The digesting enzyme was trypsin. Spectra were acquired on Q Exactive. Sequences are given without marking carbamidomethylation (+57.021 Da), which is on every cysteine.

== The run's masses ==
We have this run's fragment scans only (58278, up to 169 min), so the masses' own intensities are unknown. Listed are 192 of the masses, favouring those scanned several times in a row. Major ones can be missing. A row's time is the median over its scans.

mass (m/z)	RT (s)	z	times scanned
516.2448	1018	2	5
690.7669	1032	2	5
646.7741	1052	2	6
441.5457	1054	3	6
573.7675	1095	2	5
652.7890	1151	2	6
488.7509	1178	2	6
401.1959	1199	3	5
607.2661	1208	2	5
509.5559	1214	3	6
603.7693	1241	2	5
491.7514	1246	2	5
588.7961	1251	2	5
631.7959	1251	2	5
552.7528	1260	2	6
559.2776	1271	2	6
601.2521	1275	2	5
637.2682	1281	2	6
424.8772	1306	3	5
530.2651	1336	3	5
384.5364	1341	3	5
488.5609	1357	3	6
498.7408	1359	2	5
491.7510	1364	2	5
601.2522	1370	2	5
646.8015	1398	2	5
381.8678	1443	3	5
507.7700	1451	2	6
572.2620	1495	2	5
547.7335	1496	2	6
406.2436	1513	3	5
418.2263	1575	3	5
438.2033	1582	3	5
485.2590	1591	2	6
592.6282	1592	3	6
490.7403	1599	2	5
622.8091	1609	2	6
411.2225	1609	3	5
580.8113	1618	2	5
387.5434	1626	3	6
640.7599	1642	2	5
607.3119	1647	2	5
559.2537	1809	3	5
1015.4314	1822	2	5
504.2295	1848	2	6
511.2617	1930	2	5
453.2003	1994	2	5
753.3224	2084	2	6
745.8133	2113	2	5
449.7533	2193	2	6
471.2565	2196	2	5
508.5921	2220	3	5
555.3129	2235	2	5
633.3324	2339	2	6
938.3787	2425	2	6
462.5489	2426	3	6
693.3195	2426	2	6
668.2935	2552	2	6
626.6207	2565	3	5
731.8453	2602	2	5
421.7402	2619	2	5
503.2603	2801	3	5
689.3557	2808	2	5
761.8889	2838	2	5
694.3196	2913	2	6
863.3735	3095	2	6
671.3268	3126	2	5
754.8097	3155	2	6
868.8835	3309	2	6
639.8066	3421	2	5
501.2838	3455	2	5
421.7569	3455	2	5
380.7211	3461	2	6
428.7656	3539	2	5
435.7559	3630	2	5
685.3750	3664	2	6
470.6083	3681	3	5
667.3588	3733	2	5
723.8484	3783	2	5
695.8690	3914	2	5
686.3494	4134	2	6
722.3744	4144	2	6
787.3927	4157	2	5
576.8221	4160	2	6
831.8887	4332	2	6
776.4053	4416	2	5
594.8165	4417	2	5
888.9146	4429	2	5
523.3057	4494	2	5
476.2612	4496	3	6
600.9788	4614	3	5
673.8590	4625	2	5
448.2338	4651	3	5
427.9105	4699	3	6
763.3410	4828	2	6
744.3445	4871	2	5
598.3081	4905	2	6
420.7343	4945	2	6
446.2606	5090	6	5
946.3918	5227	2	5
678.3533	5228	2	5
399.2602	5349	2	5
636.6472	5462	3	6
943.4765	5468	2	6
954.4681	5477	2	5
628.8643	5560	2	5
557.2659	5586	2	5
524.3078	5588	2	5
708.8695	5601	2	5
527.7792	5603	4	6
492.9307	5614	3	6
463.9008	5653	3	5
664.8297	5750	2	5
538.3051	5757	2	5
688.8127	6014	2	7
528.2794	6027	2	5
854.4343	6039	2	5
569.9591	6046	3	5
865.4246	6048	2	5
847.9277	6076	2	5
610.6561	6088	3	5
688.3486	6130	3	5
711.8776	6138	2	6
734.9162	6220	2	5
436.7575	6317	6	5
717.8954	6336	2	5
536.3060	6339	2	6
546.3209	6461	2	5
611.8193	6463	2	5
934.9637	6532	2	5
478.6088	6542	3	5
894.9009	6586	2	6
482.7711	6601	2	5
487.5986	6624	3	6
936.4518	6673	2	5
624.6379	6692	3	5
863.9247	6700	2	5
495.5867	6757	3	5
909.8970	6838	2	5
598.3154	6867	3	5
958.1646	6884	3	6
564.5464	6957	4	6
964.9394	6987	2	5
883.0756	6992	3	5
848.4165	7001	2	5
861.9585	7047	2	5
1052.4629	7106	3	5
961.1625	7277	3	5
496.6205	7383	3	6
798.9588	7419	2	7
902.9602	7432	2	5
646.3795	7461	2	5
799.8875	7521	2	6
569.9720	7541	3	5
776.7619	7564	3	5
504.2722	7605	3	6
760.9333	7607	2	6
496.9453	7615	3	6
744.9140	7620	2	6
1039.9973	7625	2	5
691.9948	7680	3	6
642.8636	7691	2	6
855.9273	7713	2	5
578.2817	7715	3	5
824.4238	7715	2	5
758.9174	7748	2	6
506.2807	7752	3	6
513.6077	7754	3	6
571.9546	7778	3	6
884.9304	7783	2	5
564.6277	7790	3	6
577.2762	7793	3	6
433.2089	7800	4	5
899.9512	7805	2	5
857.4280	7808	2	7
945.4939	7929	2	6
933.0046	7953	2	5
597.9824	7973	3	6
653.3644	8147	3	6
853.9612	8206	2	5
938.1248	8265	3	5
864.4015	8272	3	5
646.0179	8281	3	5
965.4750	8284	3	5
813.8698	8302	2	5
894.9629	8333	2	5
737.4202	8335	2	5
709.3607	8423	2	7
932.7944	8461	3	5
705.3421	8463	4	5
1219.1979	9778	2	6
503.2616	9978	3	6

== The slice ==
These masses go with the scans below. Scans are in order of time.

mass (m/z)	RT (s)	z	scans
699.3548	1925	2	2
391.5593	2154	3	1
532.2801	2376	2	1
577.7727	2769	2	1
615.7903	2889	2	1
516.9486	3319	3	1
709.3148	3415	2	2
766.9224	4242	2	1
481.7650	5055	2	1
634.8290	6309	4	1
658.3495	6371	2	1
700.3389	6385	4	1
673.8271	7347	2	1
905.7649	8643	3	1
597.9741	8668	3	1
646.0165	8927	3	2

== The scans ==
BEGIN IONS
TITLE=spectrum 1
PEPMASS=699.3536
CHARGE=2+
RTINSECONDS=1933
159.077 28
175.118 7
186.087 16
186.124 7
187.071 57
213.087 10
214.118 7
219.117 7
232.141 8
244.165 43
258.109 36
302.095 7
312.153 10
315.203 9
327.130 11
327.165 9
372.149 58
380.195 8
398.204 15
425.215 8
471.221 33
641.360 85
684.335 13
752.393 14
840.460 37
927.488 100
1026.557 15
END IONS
Interpreted peaks:
- a2, 159.077
- internal AN, 186.087
- internal NV-CO, 186.124
- b2, 187.071
- internal NV, 214.118
- y2, 244.165
- b3, 258.109
- y3, 315.203
- internal PSAA, 327.165
- b4, 372.149
- internal PSAAA, 398.204
- b5, 471.221
- y7, 641.360
- y8-NH3, 752.393
- y9, 840.460
- y10, 927.488
- y11, 1026.557
Proposed peptide: DAANVSAQPSAAAPK
Confidence: 99%

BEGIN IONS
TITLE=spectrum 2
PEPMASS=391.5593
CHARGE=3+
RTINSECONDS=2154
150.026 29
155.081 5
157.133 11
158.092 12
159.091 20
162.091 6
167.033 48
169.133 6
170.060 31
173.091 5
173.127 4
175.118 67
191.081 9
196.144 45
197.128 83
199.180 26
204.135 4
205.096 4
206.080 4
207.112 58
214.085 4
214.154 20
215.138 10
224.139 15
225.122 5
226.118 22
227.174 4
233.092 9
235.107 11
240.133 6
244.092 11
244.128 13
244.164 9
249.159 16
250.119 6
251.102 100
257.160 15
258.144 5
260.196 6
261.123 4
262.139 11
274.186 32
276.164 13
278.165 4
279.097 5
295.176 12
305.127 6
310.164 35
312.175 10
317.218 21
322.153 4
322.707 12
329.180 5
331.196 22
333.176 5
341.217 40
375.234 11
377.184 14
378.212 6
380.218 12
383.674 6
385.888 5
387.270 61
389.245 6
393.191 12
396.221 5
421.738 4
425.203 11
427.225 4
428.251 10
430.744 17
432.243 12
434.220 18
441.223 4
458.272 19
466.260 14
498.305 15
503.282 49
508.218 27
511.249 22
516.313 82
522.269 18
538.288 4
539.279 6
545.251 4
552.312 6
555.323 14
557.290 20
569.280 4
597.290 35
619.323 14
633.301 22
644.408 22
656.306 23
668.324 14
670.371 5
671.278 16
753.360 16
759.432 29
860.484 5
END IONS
Interpreted peaks: none
Proposed peptide: unassigned

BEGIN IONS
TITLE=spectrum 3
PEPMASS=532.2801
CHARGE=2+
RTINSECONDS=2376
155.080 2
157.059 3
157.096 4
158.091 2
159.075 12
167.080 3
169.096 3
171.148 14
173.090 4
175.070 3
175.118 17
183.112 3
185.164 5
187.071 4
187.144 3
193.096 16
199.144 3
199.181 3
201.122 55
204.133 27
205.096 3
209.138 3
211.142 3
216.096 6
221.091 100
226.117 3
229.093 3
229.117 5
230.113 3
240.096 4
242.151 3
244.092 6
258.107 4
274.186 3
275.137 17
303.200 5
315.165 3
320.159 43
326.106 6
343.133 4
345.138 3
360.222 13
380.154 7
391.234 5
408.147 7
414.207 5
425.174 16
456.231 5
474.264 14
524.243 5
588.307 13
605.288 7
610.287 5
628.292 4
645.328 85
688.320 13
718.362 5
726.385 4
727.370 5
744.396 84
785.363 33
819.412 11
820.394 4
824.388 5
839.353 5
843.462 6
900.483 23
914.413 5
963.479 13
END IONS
Interpreted peaks:
- internal GV, 157.096
- internal VV-CO, 171.148
- a2, 193.096
- internal VV, 199.144
- y2, 204.133
- b2, 221.091
- internal NN, 229.093
- y3, 303.200
- b3, 320.159
- internal GNNG, 343.133
- y4, 360.222
- y5, 474.264
- y6, 588.307
- y7, 645.328
- y8-NH3, 727.370
- y8, 744.396
- y9, 843.462
- y10, 900.483
Proposed peptide: YGVVGNNGVGK
Confidence: 99%

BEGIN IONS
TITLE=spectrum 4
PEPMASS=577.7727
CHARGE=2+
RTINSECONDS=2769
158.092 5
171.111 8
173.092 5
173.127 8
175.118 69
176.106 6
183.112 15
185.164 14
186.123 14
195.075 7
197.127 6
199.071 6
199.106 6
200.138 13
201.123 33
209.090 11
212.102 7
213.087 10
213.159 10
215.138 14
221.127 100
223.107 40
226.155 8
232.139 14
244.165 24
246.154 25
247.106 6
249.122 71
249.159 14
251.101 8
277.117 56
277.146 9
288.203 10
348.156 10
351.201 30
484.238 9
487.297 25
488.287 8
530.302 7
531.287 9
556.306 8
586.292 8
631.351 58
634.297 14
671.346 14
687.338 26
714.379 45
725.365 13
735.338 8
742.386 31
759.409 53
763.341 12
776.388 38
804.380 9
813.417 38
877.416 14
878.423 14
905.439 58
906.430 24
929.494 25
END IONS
Interpreted peaks:
- y1-NH3, 158.092
- y1, 175.118
- a2, 221.127
- y2, 246.154
- b2, 249.122
- y5, 487.297
- y7-H2O, 671.346
- y8, 776.388
Proposed peptide: TFESSDAGIAR selected as M+1
Confidence: 90%

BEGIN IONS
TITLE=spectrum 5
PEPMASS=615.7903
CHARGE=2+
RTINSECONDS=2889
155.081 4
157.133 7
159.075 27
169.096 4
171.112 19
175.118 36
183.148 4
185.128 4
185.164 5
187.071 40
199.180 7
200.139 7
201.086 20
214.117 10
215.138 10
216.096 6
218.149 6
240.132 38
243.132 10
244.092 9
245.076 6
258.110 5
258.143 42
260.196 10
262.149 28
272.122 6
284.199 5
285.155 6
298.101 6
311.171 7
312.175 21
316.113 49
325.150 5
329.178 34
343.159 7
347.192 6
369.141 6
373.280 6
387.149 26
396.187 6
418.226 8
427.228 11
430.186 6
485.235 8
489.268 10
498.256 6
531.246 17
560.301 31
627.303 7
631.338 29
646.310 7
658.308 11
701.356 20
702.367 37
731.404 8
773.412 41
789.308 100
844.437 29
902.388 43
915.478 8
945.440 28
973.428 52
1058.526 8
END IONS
Interpreted peaks:
- b2, 159.075
- y1, 175.118
- b3-H2O, 240.132
- b3, 258.143
- b4-H2O, 311.171
- y2, 312.175
- b4, 329.178
- y6, 789.308
- y7, 902.388
- y8, 973.428
Proposed peptide: ASVALGCMEHR
Confidence: 99%

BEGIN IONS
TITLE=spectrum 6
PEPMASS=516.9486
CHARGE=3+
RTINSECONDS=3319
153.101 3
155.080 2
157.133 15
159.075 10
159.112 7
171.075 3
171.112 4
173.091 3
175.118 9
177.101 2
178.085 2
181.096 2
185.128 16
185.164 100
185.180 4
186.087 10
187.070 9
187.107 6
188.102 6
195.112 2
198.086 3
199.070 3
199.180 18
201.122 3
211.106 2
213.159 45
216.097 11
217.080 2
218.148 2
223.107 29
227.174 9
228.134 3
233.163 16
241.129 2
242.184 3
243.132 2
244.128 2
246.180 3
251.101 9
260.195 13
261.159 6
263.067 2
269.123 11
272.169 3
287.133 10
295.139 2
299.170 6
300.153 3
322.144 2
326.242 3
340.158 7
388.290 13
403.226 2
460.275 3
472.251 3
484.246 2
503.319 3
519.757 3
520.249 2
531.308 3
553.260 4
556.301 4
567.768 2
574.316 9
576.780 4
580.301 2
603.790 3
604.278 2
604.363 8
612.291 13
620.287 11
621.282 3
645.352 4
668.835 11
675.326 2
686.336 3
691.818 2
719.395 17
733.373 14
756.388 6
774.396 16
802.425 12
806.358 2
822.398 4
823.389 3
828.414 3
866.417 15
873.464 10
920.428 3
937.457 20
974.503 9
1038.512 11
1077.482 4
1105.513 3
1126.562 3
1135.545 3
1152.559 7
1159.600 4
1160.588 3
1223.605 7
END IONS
Interpreted peaks:
- a2, 199.180
- b2, 227.174
- y2, 246.180
- internal ANT-H2O, 269.123
- internal ANT, 287.133
- b3, 326.242
- y3, 388.290
- y4, 503.319
- y9++, 519.757
- y10-H2O++, 567.768
- y10++, 576.780
- y11-CH4SO++, 580.301
- y11-NH3++, 603.790
- y5, 604.363
- y11++, 612.291
- y6, 719.395
- y7-CH4SO, 802.425
- y7, 866.417
- y8-CH4SO, 873.464
- y8-NH3, 920.428
- y8, 937.457
- y9-CH4SO, 974.503
- y9, 1038.512
- y10-NH3, 1135.545
- y10, 1152.559
- y11, 1223.605
Proposed peptide: ILVANTAM[Oxidation]DTDK[Methyl]VK
Confidence: 55%
Next best: ILVANTAM[Oxidation]DTDKVK[Methyl] (25%)
Same sequence; the site is what is uncertain.

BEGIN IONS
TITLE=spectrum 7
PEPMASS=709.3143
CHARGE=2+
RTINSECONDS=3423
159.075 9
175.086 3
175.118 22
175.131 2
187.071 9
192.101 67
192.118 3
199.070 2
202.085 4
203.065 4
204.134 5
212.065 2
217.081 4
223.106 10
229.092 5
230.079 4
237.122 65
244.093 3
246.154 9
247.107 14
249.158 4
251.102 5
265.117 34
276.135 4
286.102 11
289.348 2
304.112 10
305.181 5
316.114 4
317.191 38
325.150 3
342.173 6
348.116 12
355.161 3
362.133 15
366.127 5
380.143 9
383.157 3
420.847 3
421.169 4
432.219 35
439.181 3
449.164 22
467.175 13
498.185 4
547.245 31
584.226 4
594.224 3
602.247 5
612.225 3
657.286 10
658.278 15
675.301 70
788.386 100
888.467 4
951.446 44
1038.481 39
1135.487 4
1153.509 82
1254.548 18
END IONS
Interpreted peaks:
- internal DA-CO, 159.075
- y1, 175.118
- internal DA, 187.071
- internal TD-H2O, 199.070
- internal DS, 203.065
- internal TD, 217.081
- internal SY-CO, 223.106
- a2, 237.122
- internal QD, 244.093
- y2, 246.154
- b2-H2O, 247.107
- internal SY, 251.102
- b2, 265.117
- internal TDS-H2O, 286.102
- internal TDS, 304.112
- y3, 317.191
- internal DSY-H2O, 348.116
- b3-H2O, 362.133
- internal DSY, 366.127
- b3, 380.143
- y4, 432.219
- a4, 439.181
- b4-H2O, 449.164
- b4, 467.175
- y5, 547.245
- b5-H2O, 612.225
- y6-H2O, 657.286
- y6-NH3, 658.278
- y6, 675.301
- y7, 788.386
- y8, 951.446
- y9, 1038.481
- y10-H2O, 1135.487
- y10, 1153.509
- y11, 1254.548
Proposed peptide: YTDSYLQDDAAR
Confidence: 99%

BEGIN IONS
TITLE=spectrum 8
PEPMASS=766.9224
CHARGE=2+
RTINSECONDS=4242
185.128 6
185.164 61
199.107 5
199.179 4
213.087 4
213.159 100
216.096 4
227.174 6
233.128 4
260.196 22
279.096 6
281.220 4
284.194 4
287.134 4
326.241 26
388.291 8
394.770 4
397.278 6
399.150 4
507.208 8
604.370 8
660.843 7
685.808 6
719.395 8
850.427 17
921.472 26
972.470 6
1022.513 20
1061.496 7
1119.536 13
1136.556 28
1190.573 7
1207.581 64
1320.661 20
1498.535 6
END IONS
Interpreted peaks:
- internal LV-CO, 185.164
- a2, 199.179
- internal LV, 213.159
- internal NT, 216.096
- b2, 227.174
- y2, 260.196
- internal LVA, 284.194
- internal ANT, 287.134
- b3, 326.241
- y3, 388.291
- b4, 397.278
- y5, 604.370
- y6, 719.395
- y7, 850.427
- y8, 921.472
- y9, 1022.513
- y10-NH3, 1119.536
- y10, 1136.556
- y11-NH3, 1190.573
- y11, 1207.581
Proposed peptide: ILVANTAMDTDKVK[Methyl]
Confidence: 55%
Next best: ILVANTAMDTDK[Methyl]VK (20%)
Same sequence; the site is what is uncertain.

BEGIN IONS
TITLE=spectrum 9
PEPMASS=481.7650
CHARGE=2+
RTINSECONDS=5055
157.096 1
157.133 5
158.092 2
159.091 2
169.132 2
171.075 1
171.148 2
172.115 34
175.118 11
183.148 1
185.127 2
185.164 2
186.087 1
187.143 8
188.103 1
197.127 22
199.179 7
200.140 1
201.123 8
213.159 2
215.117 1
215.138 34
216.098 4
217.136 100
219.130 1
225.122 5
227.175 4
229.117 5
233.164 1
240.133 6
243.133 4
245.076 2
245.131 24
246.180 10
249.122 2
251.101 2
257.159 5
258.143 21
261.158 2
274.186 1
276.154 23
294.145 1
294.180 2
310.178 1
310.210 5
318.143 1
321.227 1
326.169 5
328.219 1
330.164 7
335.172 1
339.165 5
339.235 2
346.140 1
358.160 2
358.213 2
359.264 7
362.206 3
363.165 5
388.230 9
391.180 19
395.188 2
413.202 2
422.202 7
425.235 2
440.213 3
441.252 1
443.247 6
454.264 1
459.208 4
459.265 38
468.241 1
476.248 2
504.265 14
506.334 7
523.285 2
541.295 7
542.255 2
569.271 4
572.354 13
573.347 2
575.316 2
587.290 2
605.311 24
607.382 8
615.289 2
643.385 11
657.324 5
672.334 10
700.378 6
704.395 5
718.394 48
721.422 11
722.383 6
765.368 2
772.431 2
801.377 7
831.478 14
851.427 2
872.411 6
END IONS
Interpreted peaks:
- internal LT-CO, 187.143
- internal LT-H2O, 197.127
- internal LL-CO, 199.179
- internal LT, 215.138
- a2, 217.136
- internal LE-H2O, 225.122
- internal LL, 227.175
- internal LE, 243.133
- internal ED, 245.076
- b2, 245.131
- internal LLT-H2O, 310.210
- internal LLT, 328.219
- internal LED, 358.160
- b3, 358.213
- y3, 391.180
- b4-H2O, 441.252
- internal TLED, 459.208
- b4, 459.265
- y4, 504.265
- y5, 605.311
- y6-H2O, 700.378
- y6, 718.394
- y7, 831.478
Proposed peptide: MLLTLEDK
Confidence: 60%
Next best: MLLTLDEK (20%)
These differ by one swap of neighbours.

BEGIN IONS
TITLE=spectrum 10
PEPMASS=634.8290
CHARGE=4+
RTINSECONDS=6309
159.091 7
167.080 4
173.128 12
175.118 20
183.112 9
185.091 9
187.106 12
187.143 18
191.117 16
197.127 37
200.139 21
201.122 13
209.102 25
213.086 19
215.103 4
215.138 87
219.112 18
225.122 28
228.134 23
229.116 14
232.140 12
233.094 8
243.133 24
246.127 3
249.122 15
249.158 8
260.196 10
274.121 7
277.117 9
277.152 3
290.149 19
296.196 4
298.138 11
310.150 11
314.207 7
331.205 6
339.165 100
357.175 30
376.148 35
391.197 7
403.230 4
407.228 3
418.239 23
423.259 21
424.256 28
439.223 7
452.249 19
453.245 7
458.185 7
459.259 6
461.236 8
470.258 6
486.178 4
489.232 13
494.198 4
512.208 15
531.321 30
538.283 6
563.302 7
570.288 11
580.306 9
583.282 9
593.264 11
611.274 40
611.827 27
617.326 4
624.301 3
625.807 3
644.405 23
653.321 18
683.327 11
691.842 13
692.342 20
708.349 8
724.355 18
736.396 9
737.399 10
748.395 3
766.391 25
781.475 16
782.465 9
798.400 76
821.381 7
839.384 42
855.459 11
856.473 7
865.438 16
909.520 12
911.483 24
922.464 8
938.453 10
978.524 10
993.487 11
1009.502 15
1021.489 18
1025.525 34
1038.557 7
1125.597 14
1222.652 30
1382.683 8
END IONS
Interpreted peaks: none
Proposed peptide: no peptide assigned

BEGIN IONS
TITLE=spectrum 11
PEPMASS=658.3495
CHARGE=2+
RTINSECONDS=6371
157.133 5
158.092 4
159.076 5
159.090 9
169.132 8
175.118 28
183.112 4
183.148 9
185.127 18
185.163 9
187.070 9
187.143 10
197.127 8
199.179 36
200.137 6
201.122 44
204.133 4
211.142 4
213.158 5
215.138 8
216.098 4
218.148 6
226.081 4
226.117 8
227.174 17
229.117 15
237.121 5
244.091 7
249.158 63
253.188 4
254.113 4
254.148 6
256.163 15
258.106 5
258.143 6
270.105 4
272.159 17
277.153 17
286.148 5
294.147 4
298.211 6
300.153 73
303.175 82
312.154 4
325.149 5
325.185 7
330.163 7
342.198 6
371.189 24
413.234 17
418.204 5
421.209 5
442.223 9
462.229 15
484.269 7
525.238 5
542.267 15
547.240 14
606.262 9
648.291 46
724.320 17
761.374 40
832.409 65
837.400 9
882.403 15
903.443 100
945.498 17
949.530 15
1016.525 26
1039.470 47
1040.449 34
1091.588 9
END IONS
Interpreted peaks:
- internal IA-CO, 157.133
- y1-NH3, 158.092
- a2, 159.076
- y1, 175.118
- internal IA, 185.127
- b2, 187.070
- internal LT-CO, 187.143
- internal LT-H2O, 197.127
- internal II-CO, 199.179
- internal DI-CO, 201.122
- internal LT, 215.138
- internal DQ-CO, 216.098
- internal II, 227.174
- internal DI, 229.117
- internal DQ, 244.091
- internal IAA, 256.163
- a3, 272.159
- y2-NH3, 286.148
- internal IIA, 298.211
- b3, 300.153
- y2, 303.175
- internal DII, 342.198
- b4, 413.234
- y3, 418.204
- b5, 484.269
- y4, 547.240
- y5, 648.291
- y6, 761.374
- y7, 832.409
- y8, 903.443
- y9, 1016.525
Proposed peptide: ADIIAALTEDQR
Confidence: 90%

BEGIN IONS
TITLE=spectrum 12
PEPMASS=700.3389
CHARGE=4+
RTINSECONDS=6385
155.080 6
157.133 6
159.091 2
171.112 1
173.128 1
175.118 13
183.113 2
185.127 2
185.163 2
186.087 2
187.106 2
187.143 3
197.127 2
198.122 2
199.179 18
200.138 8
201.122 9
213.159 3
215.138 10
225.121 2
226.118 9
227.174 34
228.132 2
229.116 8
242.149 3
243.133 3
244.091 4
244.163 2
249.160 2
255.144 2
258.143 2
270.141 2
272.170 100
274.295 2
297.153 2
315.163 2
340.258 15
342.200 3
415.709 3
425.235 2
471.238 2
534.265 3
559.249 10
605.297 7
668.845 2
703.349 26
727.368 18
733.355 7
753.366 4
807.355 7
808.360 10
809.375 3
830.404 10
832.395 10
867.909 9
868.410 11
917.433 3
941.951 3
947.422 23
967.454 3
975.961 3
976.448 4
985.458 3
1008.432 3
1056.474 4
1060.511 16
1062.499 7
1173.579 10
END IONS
Interpreted peaks:
- y1, 175.118
- a2, 200.138
- internal PGA, 226.118
- b2, 228.132
- y2-NH3, 255.144
- y2, 272.170
- internal PGAA, 297.153
- internal LLD, 342.200
- y8++, 415.709
- y4, 534.265
- internal PGAAFD, 559.249
- y5, 605.297
- b6, 727.368
- y7, 733.355
- b13++, 753.366
- y8, 830.404
- b15++, 867.909
- b15++ isotope, 868.410
- y9, 917.433
- b17-H2O++, 975.961
- b17-NH3++, 976.448
Proposed peptide: NLLDRDPPFTAHQNDFSPGAAFDPR
Confidence: 90%

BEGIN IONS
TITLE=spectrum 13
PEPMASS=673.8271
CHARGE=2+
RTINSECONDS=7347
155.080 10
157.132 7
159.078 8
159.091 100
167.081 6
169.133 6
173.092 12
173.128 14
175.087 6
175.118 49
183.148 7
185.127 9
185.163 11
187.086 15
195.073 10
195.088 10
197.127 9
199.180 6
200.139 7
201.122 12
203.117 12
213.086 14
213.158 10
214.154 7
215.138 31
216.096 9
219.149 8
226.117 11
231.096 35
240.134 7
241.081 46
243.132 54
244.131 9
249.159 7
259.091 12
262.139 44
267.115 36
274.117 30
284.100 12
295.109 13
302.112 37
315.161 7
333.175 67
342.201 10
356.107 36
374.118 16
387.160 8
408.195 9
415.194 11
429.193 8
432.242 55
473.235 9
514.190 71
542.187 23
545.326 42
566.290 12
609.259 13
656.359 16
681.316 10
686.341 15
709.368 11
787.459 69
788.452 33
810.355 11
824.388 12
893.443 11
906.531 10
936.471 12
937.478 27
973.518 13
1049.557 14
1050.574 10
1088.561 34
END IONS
Interpreted peaks:
- imm. W, 159.091
- internal LV-CO, 185.163
- internal LV, 213.158
- internal IE-CO, 215.138
- a2, 231.096
- b2-H2O, 241.081
- internal IE, 243.132
- y2-H2O, 244.131
- b2, 259.091
- y2, 262.139
- internal DW-CO, 274.117
- internal DW, 302.112
- y3-H2O, 315.161
- y3, 333.175
- internal ELV, 342.201
- b3-H2O, 356.107
- b3, 374.118
- internal DWI, 415.194
- y4, 432.242
- b4-H2O, 542.187
- y5, 545.326
- y6-H2O, 656.359
- y7, 787.459
- y8, 973.518
- y9, 1088.561
Proposed peptide: EEDWIELVADK
Confidence: 98%

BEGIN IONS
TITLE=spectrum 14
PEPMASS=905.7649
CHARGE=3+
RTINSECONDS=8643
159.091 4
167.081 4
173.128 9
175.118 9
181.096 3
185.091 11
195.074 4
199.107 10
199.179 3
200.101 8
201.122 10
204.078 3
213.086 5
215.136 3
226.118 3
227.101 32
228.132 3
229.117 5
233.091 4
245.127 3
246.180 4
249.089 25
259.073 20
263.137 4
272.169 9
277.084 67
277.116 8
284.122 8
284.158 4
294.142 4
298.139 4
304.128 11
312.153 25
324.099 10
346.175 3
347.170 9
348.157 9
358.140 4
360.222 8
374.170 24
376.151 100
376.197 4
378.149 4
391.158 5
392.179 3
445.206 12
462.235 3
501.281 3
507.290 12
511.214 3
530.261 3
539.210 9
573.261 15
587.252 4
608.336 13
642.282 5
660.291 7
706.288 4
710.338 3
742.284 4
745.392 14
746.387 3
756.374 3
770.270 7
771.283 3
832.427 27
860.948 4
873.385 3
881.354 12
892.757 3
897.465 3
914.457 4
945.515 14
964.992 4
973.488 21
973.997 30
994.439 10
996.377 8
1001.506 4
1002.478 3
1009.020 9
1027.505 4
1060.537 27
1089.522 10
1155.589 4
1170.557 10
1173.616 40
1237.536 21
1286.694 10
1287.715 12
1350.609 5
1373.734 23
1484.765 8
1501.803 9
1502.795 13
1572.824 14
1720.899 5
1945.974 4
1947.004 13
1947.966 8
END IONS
Interpreted peaks: none
Proposed peptide: unassigned

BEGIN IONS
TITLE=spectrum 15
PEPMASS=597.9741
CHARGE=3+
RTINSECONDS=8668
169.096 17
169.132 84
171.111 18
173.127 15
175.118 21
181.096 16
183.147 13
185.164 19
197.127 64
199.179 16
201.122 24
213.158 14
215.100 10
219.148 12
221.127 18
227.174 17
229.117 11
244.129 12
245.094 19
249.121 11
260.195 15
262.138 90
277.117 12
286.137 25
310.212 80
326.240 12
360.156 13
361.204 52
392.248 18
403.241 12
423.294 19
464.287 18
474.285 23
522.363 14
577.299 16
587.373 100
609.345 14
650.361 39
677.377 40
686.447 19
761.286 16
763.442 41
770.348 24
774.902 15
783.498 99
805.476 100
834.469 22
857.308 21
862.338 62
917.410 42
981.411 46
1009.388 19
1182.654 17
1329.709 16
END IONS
Interpreted peaks:
- b2-CH4SO, 181.096
- y2-H2O, 244.129
- b2, 245.094
- y2, 262.138
- internal PVI, 310.212
- internal VIL, 326.240
- y3, 361.204
- y7++, 392.248
- internal PVIL, 423.294
- y4, 474.285
- internal PVILV, 522.363
- y5, 587.373
- y6, 686.447
- b6, 761.286
- y7, 783.498
- b7, 862.338
- a8, 981.411
- b8, 1009.388
- y10, 1182.654
- y11, 1329.709
Proposed peptide: M[Oxidation]PAFFETFPVILVDK with a sodium ion in place of a proton (+21.982 Da); the site is not settled
Confidence: 90%

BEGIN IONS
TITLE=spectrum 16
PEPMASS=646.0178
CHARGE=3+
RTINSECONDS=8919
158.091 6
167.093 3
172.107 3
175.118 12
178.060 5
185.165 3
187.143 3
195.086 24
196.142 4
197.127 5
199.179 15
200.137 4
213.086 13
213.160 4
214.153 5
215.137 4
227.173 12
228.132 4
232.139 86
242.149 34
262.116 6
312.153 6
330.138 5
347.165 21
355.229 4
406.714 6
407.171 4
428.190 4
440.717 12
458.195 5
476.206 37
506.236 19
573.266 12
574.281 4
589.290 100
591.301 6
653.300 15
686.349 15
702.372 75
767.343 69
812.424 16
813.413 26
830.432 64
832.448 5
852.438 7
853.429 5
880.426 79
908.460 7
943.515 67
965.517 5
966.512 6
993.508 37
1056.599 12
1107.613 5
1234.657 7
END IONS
Interpreted peaks:
- y1-NH3, 158.091
- a2, 167.093
- y1, 175.118
- b2, 195.086
- internal LL-CO, 199.179
- internal NL-CO, 200.137
- internal PD, 213.086
- internal LQ-CO, 214.153
- internal LL, 227.173
- internal NL, 228.132
- y2, 232.139
- internal LQ, 242.149
- internal FN, 262.116
- internal PDV, 312.153
- y3-NH3, 330.138
- y3, 347.165
- internal LLQ, 355.229
- y7-H2O++, 406.714
- b8++, 440.717
- y4-H2O, 458.195
- y4, 476.206
- b5, 506.236
- internal PDVFN, 573.266
- y5, 589.290
- b6, 653.300
- internal PDVFNL, 686.349
- y6, 702.372
- b7, 767.343
- y7-H2O, 812.424
- y7-NH3, 813.413
- y7, 830.432
- b8, 880.426
- y8, 943.515
- a9, 965.517
- b9, 993.508
- y9, 1056.599
- b11, 1234.657
Proposed peptide: GHPDVFNLLLQILEDGR
Confidence: 90%

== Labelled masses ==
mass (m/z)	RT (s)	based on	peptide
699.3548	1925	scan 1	DAANVSAQPSAAAPK
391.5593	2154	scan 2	unlabelled
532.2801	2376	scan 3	YGVVGNNGVGK
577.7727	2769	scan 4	TFESSDAGIAR selected as M+1
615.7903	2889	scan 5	ASVALGCMEHR
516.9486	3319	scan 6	ILVANTAM[Oxidation]DTDK[Methyl]VK (uncertain)
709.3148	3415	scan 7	YTDSYLQDDAAR
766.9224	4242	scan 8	ILVANTAMDTDKVK[Methyl] (uncertain)
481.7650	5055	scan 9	MLLTLEDK (uncertain)
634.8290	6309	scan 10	unlabelled
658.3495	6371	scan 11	ADIIAALTEDQR
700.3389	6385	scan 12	NLLDRDPPFTAHQNDFSPGAAFDPR
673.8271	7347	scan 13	EEDWIELVADK
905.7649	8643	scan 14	unlabelled
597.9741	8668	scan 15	M[Oxidation]PAFFETFPVILVDK, carrying a sodium ion in place of a proton (+21.982 Da) at an undetermined site
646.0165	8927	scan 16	GHPDVFNLLLQILEDGR